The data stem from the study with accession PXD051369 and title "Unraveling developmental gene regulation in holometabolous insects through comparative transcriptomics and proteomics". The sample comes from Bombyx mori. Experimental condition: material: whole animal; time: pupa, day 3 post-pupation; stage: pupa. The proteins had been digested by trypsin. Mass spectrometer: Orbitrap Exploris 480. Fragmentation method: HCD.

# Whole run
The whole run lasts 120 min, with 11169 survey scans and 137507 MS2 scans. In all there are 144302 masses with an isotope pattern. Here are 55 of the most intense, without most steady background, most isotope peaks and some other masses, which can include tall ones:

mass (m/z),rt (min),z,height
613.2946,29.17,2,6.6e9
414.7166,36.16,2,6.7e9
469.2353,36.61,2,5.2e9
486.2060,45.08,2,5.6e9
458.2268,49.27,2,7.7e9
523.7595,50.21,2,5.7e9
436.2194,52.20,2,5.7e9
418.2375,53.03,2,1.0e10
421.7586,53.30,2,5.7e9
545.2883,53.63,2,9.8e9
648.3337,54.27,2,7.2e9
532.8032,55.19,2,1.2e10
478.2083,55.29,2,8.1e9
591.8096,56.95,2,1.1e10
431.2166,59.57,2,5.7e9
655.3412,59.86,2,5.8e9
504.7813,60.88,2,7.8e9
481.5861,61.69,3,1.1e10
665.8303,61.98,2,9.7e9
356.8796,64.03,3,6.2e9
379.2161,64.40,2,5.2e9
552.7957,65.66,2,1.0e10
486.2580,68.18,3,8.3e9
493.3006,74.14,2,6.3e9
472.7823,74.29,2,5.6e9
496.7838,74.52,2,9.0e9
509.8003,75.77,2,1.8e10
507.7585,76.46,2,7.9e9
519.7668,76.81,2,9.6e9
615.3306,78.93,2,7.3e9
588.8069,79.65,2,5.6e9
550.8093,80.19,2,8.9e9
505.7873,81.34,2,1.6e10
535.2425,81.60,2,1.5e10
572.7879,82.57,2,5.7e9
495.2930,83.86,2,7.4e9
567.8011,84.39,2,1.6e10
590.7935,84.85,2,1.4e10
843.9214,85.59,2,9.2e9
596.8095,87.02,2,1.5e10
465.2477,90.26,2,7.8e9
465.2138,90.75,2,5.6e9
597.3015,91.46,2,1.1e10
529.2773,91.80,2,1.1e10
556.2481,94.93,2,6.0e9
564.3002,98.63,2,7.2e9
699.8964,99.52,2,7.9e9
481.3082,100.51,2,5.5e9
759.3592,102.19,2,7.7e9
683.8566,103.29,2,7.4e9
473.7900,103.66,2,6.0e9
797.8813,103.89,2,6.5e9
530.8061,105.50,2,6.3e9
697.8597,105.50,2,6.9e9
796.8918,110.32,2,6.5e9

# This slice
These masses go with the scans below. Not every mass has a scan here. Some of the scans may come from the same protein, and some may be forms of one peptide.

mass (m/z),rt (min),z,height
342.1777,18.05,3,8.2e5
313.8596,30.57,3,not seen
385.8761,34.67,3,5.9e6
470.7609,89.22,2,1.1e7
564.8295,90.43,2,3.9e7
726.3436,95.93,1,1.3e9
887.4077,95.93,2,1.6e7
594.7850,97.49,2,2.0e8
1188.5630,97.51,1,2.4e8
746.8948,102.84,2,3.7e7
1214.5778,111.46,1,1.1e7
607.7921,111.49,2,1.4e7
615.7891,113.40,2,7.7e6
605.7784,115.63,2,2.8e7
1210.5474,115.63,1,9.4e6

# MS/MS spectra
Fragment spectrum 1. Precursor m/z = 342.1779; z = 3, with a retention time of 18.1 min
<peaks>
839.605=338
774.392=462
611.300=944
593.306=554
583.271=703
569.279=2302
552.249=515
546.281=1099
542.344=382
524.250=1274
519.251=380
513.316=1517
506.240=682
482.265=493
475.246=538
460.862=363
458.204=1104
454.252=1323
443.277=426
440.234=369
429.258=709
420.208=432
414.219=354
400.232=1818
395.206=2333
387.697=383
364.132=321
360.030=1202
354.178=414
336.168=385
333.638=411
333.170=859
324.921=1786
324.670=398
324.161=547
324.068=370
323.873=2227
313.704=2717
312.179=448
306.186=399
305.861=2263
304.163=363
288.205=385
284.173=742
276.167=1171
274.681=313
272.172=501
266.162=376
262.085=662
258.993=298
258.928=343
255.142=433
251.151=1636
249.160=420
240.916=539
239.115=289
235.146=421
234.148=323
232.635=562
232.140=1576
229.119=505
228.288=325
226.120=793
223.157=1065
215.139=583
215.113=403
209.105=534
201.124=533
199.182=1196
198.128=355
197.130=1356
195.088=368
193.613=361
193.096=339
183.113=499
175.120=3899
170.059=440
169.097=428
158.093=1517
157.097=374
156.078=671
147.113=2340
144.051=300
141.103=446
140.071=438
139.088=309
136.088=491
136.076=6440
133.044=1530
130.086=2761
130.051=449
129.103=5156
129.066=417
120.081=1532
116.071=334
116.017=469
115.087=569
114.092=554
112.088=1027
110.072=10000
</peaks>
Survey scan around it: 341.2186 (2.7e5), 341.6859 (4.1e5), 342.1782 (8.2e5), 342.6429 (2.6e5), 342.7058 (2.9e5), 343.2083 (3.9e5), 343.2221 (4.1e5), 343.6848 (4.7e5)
Leading candidate: unassigned

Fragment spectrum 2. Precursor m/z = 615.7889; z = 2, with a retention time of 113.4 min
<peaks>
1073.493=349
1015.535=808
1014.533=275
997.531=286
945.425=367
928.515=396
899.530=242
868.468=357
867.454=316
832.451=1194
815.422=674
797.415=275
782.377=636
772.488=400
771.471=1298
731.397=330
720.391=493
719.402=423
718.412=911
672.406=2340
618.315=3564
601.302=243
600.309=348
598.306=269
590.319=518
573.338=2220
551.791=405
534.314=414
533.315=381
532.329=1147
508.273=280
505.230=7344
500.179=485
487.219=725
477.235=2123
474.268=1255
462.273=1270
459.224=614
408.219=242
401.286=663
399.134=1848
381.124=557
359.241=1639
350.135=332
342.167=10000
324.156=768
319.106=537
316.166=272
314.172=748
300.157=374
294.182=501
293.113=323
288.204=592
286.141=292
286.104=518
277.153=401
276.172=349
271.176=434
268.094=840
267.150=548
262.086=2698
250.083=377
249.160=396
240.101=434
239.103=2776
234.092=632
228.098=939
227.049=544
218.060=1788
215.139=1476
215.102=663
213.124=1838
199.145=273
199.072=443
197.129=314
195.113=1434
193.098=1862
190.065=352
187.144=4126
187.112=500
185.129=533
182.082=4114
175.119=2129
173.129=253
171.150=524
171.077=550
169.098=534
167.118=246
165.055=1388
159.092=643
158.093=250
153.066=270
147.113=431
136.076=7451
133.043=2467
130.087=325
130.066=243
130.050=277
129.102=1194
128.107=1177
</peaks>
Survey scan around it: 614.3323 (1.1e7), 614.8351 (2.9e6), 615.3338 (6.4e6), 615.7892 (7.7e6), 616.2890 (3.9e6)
Leading candidate: (+42.01)-LGEYLITC(+57.02)GY
ID confidence: 85%
Source protein: Profilin (Q68HB4)
Peak annotations: 182.08 is y(1) +Y | 239.10 is y(2) +G | 399.13 is y(3) +C(+57.02) | 500.18 is y(4) +T | 213.12 is b(2) +(+42.01)-LG | 342.17 is b(3) +E | 505.23 is b(4) +Y | 618.32 is b(5) +L | 731.40 is b(6) +I | 832.45 is b(7) +T | 381.12 is y(3)-H2O | 195.11 is b(2)-H2O | 324.16 is b(3)-H2O | 487.22 is b(4)-H2O | 600.31 is b(5)-H2O | 128.11 is a(1) | 185.13 is a(2) | 314.17 is a(3) | 477.24 is a(4) | 590.32 is a(5) | 187.14 is int. IT-CO | 190.07 is int. C(+57.02)G-CO | 197.13 is int. IT-H2O | 215.14 is int. IT | 218.06 is int. C(+57.02)G | 234.09 is int. TC(+57.02)-CO | 249.16 is int. YL-CO | 262.09 is int. TC(+57.02) | 277.15 is int. YL | 293.11 is int. EY | 319.11 is int. TC(+57.02)G | 350.14 is int. GEY | 133.04 is C(cam) immonium | 136.08 is Y immonium

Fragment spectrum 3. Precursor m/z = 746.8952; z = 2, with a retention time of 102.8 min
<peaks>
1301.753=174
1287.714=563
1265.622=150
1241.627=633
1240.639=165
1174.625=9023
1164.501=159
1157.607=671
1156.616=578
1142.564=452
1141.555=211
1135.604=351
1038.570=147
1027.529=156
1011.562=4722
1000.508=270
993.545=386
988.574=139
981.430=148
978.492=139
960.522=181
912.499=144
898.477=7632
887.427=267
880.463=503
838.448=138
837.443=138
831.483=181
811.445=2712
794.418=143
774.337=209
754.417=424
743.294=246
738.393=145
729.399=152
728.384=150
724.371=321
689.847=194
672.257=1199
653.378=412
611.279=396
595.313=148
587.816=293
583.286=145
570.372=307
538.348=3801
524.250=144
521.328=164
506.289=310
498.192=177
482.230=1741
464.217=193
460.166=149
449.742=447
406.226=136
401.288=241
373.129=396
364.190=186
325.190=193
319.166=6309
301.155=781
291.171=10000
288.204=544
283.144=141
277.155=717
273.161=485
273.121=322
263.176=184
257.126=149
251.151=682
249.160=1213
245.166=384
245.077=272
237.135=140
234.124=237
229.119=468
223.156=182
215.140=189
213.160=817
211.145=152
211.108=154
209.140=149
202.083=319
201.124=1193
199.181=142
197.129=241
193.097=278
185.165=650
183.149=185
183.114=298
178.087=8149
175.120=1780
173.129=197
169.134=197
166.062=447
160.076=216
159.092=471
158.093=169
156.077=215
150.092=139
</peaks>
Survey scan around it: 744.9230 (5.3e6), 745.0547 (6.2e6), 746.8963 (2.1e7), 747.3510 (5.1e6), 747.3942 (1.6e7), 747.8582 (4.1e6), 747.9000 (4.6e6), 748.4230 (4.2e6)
Leading candidate: (+42.01)-YIYLSGTDHIIR
ID confidence: 80%
Source protein: Profilin (Q68HB4), if the peptide is right
Peak annotations: 175.12 is y(1) +R | 288.20 is y(2) +I | 401.29 is y(3) +I | 538.35 is y(4) +H | 653.38 is y(5) +D | 754.42 is y(6) +T | 811.45 is y(7) +G | 406.23 is y(7)++ | 898.48 is y(8) +S | 449.74 is y(8)++ | 1011.56 is y(9) +L | 506.29 is y(9)++ | 1174.63 is y(10) +Y | 587.82 is y(10)++ | 1287.71 is y(11) +I | 319.17 is b(2) +(+42.01)-YI | 482.23 is b(3) +Y | 595.31 is b(4) +L | 158.09 is y(1)-NH3 | 794.42 is y(7)-NH3 | 880.46 is y(8)-H2O | 993.55 is y(9)-H2O | 1156.62 is y(10)-H2O | 1157.61 is y(10)-NH3 | 301.16 is b(2)-H2O | 464.22 is b(3)-H2O | 178.09 is a(1) | 291.17 is a(2) | 173.13 is int. LS-CO | 183.11 is int. LS-H2O | 201.12 is int. LS | 223.16 is int. HI-CO | 249.16 is int. IY-CO | 251.15 is int. HI | 277.16 is int. IY | 364.19 is int. YLS

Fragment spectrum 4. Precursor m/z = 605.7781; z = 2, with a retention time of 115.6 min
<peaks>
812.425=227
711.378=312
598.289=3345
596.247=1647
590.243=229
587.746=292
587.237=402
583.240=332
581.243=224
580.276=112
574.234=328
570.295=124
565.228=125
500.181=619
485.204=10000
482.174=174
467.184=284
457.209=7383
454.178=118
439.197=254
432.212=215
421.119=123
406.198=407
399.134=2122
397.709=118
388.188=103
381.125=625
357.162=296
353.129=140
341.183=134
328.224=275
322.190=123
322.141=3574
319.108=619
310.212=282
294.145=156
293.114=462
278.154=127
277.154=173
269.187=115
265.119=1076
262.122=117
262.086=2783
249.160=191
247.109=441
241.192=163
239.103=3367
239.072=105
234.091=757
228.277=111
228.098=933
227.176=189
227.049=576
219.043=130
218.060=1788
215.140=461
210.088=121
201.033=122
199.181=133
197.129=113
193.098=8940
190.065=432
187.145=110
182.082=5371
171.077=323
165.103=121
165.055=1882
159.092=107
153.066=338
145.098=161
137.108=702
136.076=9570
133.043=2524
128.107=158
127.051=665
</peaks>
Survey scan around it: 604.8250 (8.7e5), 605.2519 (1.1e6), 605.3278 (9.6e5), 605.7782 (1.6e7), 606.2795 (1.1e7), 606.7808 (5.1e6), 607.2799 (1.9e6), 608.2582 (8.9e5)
Compared with scan 2, this peptide measures about 20.02 Da lighter. Shared peaks include that scan's y(1), y(2), y(3) and y(4). Shifted by that mass: that scan's b(3) to 322.14, b(4) to 485.20, b(5) to 598.29, b(6) to 711.38, b(7) to 812.43.
Leading candidate: LGEYLITC(+57.02)GY plus a sodium ion in place of a proton (+21.982 Da), site not determined
ID confidence: 90%
Source protein: Profilin (Q68HB4)
Peak annotations: 182.08 is y(1) +Y | 239.10 is y(2) +G | 399.13 is y(3) +C(+57.02) | 500.18 is y(4) +T | 322.14 is b(3) +LGE(+21.98) | 485.20 is b(4) +Y | 598.29 is b(5) +L | 711.38 is b(6) +I | 812.43 is b(7) +T | 381.13 is y(3)-H2O | 482.17 is y(4)-H2O | 467.18 is b(4)-H2O | 580.28 is b(5)-H2O | 294.15 is a(3) | 457.21 is a(4) | 570.30 is a(5) | 187.15 is int. IT-CO | 190.07 is int. C(+57.02)G-CO | 197.13 is int. IT-H2O | 199.18 is int. LI-CO | 215.14 is int. IT | 218.06 is int. C(+57.02)G | 227.18 is int. LI | 234.09 is int. TC(+57.02)-CO | 249.16 is int. YL-CO | 262.09 is int. TC(+57.02) | 277.15 is int. YL | 310.21 is int. LIT-H2O | 319.11 is int. TC(+57.02)G | 328.22 is int. LIT | 133.04 is C(cam) immonium | 136.08 is Y immonium

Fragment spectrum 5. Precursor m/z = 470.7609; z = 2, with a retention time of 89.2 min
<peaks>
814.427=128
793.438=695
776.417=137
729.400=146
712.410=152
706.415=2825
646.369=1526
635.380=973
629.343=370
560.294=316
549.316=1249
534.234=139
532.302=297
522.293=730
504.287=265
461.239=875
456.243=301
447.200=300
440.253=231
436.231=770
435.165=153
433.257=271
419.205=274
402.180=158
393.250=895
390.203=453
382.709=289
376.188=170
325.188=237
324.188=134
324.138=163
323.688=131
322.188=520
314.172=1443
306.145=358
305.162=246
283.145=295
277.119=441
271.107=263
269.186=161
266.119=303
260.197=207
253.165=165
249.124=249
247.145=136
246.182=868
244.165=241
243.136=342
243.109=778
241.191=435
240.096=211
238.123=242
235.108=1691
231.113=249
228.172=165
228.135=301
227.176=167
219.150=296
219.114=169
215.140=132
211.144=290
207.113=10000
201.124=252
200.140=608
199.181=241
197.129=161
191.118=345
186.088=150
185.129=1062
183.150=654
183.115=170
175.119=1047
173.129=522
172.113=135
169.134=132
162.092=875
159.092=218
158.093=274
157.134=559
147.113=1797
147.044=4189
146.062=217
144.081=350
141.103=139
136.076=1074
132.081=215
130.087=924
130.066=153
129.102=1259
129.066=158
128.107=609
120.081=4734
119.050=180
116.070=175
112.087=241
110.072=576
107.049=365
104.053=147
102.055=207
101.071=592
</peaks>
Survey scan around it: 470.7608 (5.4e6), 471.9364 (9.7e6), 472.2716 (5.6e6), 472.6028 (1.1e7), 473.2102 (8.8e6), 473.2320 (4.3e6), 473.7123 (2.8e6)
Leading candidate: SFALEFVK
ID confidence: 99%
Source protein: Sphingomyelin phosphodiesterase 4 (A0A8R2LZT7)
Peak annotations: 147.11 is y(1) +K | 246.18 is y(2) +V | 393.25 is y(3) +F | 522.29 is y(4) +E | 635.38 is y(5) +L | 706.42 is y(6) +A | 235.11 is b(2) +SF | 306.15 is b(3) +A | 129.10 is y(1)-H2O | 130.09 is y(1)-NH3 | 228.17 is y(2)-H2O | 504.29 is y(4)-H2O | 207.11 is a(2) | 157.13 is int. AL-CO | 185.13 is int. AL | 191.12 is int. FA-CO | 215.14 is int. LE-CO | 219.11 is int. FA | 219.15 is int. FV-CO | 243.14 is int. LE | 247.15 is int. FV | 249.12 is int. EF-CO | 277.12 is int. EF | 314.17 is int. ALE | 376.19 is int. EFV | 390.20 is int. LEF | 461.24 is int. FALE | 102.06 is E immonium | 120.08 is F immonium

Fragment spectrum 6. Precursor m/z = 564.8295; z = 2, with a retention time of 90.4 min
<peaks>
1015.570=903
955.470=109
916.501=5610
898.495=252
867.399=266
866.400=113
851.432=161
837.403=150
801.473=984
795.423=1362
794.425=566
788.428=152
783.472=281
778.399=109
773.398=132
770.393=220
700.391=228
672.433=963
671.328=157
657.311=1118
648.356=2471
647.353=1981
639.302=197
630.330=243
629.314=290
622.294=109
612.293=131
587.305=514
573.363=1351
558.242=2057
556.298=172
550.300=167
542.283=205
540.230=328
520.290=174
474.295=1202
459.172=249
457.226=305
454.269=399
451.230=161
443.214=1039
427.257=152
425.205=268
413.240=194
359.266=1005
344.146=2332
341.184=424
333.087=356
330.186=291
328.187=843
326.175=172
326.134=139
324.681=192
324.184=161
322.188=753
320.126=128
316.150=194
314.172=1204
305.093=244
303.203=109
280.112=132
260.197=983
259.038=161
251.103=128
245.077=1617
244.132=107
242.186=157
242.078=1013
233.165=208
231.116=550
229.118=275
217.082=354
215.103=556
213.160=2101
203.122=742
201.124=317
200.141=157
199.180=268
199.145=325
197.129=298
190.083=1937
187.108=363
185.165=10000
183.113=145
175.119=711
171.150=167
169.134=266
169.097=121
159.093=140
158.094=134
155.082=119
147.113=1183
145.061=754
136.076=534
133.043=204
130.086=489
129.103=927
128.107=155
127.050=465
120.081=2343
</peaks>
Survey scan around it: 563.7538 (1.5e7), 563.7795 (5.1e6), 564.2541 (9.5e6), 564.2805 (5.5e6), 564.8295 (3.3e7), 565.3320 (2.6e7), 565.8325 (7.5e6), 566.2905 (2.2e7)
Leading candidate: LVDEVVDVLK
ID confidence: 99%
Source protein: Uncharacterized protein (A0A8R2G990)
Peak annotations: 147.11 is y(1) +K | 260.20 is y(2) +L | 359.27 is y(3) +V | 474.30 is y(4) +D | 573.36 is y(5) +V | 672.43 is y(6) +V | 801.47 is y(7) +E | 916.50 is y(8) +D | 1015.57 is y(9) +V | 213.16 is b(2) +LV | 328.19 is b(3) +D | 457.23 is b(4) +E | 556.30 is b(5) +V | 770.39 is b(7) +VD | 129.10 is y(1)-H2O | 130.09 is y(1)-NH3 | 242.19 is y(2)-H2O | 898.50 is y(8)-H2O | 185.17 is a(2) | 171.15 is int. VV-CO | 187.11 is int. VD-CO | 199.15 is int. VV | 201.12 is int. EV-CO | 215.10 is int. VD | 217.08 is int. DE-CO | 229.12 is int. EV | 245.08 is int. DE | 314.17 is int. VVD | 326.13 is int. VDE-H2O | 344.15 is int. VDE | 413.24 is int. VVDV | 427.26 is int. VDVL | 443.21 is int. VDEV

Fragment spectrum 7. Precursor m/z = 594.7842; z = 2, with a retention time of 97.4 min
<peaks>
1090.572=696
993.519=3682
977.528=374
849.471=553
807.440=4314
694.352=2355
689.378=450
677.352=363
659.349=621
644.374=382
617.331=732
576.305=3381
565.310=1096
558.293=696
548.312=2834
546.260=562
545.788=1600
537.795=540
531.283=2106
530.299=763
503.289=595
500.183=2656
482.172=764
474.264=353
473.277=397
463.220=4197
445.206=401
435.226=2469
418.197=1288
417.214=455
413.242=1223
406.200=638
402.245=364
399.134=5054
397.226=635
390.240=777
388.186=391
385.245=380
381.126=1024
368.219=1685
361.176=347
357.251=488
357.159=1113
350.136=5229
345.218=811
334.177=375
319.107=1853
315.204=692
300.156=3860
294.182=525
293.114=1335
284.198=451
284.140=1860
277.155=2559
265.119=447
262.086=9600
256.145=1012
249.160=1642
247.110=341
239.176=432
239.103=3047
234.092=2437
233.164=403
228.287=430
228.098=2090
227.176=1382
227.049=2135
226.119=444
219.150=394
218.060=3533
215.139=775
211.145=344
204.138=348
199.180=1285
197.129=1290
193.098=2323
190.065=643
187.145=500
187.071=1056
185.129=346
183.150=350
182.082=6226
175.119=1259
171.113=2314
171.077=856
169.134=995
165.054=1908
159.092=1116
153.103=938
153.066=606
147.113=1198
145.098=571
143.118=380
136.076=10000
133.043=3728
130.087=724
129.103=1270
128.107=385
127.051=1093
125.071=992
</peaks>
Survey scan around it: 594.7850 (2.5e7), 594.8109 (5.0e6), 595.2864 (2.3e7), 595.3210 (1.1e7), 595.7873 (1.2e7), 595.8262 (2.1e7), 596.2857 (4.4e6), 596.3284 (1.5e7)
Relative to scan 4, the neutral mass is about 21.99 Da lighter. Recurring here: scan 4's y(1), y(2), y(3) and y(4). Shifted by that mass: scan 4's b(3) to 300.16, b(4) to 463.22, b(5) to 576.31.
Leading candidate: LGEYLITC(+57.02)GY
ID confidence: 99%
Source protein: Profilin (Q68HB4)
Peak annotations: 182.08 is y(1) +Y | 239.10 is y(2) +G | 399.13 is y(3) +C(+57.02) | 500.18 is y(4) +T | 171.11 is b(2) +LG | 300.16 is b(3) +E | 463.22 is b(4) +Y | 576.31 is b(5) +L | 381.13 is y(3)-H2O | 482.17 is y(4)-H2O | 153.10 is b(2)-H2O | 445.21 is b(4)-H2O | 558.29 is b(5)-H2O | 143.12 is a(2) | 435.23 is a(4) | 548.31 is a(5) | 319.11 is int. TC(+57.02)G | 350.14 is int. GEY | 388.19 is int. EYL-H2O | 390.24 is int. YLI | 406.20 is int. EYL | 133.04 is C(cam) immonium | 136.08 is Y immonium

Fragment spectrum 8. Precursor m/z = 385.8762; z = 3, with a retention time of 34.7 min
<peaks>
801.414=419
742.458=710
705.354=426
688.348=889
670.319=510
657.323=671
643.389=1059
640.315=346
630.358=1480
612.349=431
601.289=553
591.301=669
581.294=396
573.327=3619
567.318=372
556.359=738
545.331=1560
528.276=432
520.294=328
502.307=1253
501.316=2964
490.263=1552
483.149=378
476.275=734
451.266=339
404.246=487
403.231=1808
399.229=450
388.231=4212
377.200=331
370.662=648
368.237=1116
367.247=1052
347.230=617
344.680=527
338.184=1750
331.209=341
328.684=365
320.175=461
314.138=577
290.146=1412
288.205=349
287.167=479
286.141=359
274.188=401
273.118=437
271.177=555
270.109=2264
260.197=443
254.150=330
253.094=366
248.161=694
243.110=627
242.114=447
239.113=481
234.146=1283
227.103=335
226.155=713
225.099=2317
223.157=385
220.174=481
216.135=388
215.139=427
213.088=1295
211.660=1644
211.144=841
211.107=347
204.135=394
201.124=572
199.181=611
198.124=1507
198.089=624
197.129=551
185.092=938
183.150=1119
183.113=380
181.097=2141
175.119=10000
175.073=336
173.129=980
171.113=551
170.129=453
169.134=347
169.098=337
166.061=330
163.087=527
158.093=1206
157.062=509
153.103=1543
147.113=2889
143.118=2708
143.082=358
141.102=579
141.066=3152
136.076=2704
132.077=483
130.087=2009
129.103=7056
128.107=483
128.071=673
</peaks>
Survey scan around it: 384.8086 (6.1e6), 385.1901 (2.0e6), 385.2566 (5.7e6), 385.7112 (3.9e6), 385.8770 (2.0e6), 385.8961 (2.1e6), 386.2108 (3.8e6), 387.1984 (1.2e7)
Leading candidate: LSHISQSIDR
ID confidence: 99%
Source protein: Uncharacterized protein (A0A8R2G990)
Peak annotations: 175.12 is y(1) +R | 290.15 is y(2) +D | 403.23 is y(3) +I | 490.26 is y(4) +S | 705.35 is y(6) +SQ | 201.12 is b(2) +LS | 338.18 is b(3) +H | 451.27 is b(4) +I | 377.20 is b(7)++ +SQS | 158.09 is y(1)-NH3 | 273.12 is y(2)-NH3 | 601.29 is y(5)-NH3 | 801.41 is y(7)-NH3 | 183.11 is b(2)-H2O | 320.18 is b(3)-H2O | 520.29 is b(5)-H2O | 173.13 is a(2)

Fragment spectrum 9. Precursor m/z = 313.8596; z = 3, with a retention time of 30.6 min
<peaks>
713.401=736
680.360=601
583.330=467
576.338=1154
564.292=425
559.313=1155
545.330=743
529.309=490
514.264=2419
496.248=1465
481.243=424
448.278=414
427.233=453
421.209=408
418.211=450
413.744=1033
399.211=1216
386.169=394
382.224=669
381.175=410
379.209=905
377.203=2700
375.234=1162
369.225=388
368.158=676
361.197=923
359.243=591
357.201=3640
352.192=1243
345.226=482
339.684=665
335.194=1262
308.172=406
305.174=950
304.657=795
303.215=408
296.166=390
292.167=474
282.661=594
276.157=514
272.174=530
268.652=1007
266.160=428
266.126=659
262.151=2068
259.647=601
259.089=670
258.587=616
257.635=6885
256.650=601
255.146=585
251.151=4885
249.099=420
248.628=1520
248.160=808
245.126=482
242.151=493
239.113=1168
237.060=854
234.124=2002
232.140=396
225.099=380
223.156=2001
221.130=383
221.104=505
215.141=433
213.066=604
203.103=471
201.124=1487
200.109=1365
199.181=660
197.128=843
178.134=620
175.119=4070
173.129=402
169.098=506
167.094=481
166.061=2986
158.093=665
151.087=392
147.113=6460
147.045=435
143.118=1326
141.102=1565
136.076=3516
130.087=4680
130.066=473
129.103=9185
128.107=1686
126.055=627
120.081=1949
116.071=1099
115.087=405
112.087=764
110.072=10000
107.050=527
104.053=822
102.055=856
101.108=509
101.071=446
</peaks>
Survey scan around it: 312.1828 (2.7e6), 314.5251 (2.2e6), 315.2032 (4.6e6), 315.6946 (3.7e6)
Leading candidate: ILHQISTK
ID confidence: 99%
Source protein: Sphingomyelin phosphodiesterase 4 (A0A8R2LZT7)
Peak annotations: 147.11 is y(1) +K | 248.16 is y(2) +T | 335.19 is y(3) +S | 448.28 is y(4) +I | 576.34 is y(5) +Q | 713.40 is y(6) +H | 357.20 is y(6)++ | 413.74 is y(7)++ +L | 129.10 is y(1)-H2O | 130.09 is y(1)-NH3 | 116.07 is y(2)-NH3++ | 559.31 is y(5)-NH3 | 199.18 is a(2) | 379.21 is int. LHQ | 101.07 is Q immonium | 101.11 is K immonium | 110.07 is H immonium

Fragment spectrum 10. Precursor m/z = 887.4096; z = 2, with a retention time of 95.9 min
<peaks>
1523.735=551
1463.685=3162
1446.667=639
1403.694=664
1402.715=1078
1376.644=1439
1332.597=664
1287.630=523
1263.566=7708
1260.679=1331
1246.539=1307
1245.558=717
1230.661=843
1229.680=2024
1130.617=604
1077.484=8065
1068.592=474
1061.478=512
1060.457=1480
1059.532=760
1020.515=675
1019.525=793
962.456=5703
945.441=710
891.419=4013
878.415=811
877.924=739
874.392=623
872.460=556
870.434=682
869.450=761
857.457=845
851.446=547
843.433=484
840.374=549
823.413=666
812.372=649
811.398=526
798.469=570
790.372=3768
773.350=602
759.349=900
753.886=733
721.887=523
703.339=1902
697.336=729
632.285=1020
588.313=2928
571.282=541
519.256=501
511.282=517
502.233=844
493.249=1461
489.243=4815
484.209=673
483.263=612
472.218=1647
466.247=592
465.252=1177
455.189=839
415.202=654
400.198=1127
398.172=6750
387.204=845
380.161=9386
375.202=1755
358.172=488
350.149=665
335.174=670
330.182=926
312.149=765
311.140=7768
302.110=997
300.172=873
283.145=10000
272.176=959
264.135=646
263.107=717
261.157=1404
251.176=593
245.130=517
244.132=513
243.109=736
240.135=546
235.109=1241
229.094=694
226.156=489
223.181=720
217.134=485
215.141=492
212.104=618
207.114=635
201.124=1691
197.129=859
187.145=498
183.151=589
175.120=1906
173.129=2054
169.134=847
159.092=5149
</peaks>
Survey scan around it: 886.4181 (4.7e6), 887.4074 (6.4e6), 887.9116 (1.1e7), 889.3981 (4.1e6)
Leading candidate: YFSLWDATSDVNNNK
ID confidence: 99%
Source protein: Uncharacterized protein (A0A8R2G990)
Peak annotations: 261.16 is y(2) +NK | 375.20 is y(3) +N | 489.24 is y(4) +N | 588.31 is y(5) +V | 703.34 is y(6) +D | 790.37 is y(7) +S | 891.42 is y(8) +T | 962.46 is y(9) +A | 1077.48 is y(10) +D | 1263.57 is y(11) +W | 632.29 is y(11)++ | 1376.64 is y(12) +L | 1463.69 is y(13) +S | 311.14 is b(2) +YF | 398.17 is b(3) +S | 697.34 is b(5) +LW | 244.13 is y(2)-NH3 | 358.17 is y(3)-NH3 | 472.22 is y(4)-NH3 | 571.28 is y(5)-NH3 | 773.35 is y(7)-NH3 | 874.39 is y(8)-NH3 | 1060.46 is y(10)-NH3 | 1245.56 is y(11)-H2O | 1246.54 is y(11)-NH3 | 380.16 is b(3)-H2O | 493.25 is b(4)-H2O | 283.15 is a(2) | 173.13 is int. SL-CO | 201.12 is int. SL | 207.11 is int. FS-CO | 229.09 is int. NN | 235.11 is int. FS | 272.18 is int. LW-CO | 300.17 is int. LW | 387.20 is int. SLW | 415.20 is int. LWD | 502.23 is int. SLWD | 159.09 is W immonium

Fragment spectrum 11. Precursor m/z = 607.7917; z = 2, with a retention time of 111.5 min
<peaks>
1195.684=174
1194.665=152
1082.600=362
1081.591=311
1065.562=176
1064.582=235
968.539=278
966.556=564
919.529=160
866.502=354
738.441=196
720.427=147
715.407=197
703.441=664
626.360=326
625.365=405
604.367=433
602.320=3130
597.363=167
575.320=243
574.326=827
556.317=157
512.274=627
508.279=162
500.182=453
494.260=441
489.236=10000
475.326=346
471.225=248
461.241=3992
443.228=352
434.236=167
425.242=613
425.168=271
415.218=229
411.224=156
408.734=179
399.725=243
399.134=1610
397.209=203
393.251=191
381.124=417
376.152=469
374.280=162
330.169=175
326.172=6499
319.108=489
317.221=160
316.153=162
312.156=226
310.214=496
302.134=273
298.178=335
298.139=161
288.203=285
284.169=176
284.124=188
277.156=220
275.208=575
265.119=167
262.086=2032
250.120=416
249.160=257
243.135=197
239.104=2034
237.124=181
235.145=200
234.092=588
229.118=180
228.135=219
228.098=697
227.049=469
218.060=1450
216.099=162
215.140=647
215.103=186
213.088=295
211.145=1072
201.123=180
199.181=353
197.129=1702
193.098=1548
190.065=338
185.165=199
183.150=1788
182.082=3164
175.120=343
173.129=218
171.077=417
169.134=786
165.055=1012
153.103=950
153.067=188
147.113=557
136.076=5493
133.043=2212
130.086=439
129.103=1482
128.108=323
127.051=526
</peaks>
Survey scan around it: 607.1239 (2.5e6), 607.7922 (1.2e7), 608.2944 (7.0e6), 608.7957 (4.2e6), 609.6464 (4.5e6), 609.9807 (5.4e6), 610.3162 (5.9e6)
Compared with scan 7, this peptide measures about 26.01 Da heavier. Recurring here: scan 7's y(1), y(2), y(3) and y(4). Shifted by that mass: that scan's b(2) to 197.13, b(3) to 326.17, b(4) to 489.24, b(5) to 602.32.
Leading candidate: (+26.02)-LGEYLITC(+57.02)GY
ID confidence: 90%
Source protein: Profilin (Q68HB4)
Peak annotations: 182.08 is y(1) +Y | 239.10 is y(2) +G | 399.13 is y(3) +C(+57.02) | 500.18 is y(4) +T | 197.13 is b(2) +(+26.02)-LG | 326.17 is b(3) +E | 489.24 is b(4) +Y | 602.32 is b(5) +L | 715.41 is b(6) +I | 381.12 is y(3)-H2O | 471.23 is b(4)-H2O | 169.13 is a(2) | 298.18 is a(3) | 461.24 is a(4) | 574.33 is a(5) | 190.07 is int. C(+57.02)G-CO | 215.14 is int. IT | 218.06 is int. C(+57.02)G | 234.09 is int. TC(+57.02)-CO | 249.16 is int. YL-CO | 262.09 is int. TC(+57.02) | 277.16 is int. YL | 319.11 is int. TC(+57.02)G | 133.04 is C(cam) immonium | 136.08 is Y immonium

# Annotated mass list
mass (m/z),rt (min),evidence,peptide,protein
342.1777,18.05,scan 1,unknown,-
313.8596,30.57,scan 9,ILHQISTK,Sphingomyelin phosphodiesterase 4 (A0A8R2LZT7)
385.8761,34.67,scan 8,LSHISQSIDR,Uncharacterized protein (A0A8R2G990)
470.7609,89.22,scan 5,SFALEFVK,Sphingomyelin phosphodiesterase 4 (A0A8R2LZT7)
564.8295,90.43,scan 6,LVDEVVDVLK,Uncharacterized protein (A0A8R2G990)
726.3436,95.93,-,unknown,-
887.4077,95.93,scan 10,YFSLWDATSDVNNNK,Uncharacterized protein (A0A8R2G990)
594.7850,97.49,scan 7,LGEYLITC(+57.02)GY,Profilin (Q68HB4)
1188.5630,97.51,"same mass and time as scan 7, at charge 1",LGEYLITC(+57.02)GY,Profilin (Q68HB4)
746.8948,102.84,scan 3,(+42.01)-YIYLSGTDHIIR (uncertain),"Profilin (Q68HB4), if the peptide is right"
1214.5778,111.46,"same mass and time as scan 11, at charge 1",(+26.02)-LGEYLITC(+57.02)GY,Profilin (Q68HB4)
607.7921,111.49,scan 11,(+26.02)-LGEYLITC(+57.02)GY,Profilin (Q68HB4)
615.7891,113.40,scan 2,(+42.01)-LGEYLITC(+57.02)GY,Profilin (Q68HB4)
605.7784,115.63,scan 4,LGEYLITC(+57.02)GY with a sodium ion in place of a proton (+21.982 Da) (unlocalised),Profilin (Q68HB4)
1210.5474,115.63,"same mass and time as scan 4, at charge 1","LGEYLITC(+57.02)GY plus a sodium ion in place of a proton (+21.982 Da), site not determined",Profilin (Q68HB4)

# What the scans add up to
- Scans 5 and 9: 2 peptides of Sphingomyelin phosphodiesterase 4 (A0A8R2LZT7). These scans cover residues 511-518 and 652-659 of its 772 residues.
- Scans 6, 8 and 10: 3 peptides of Uncharacterized protein (A0A8R2G990). These scans cover residues 22-31, 73-82 and 416-430 of its 670 residues.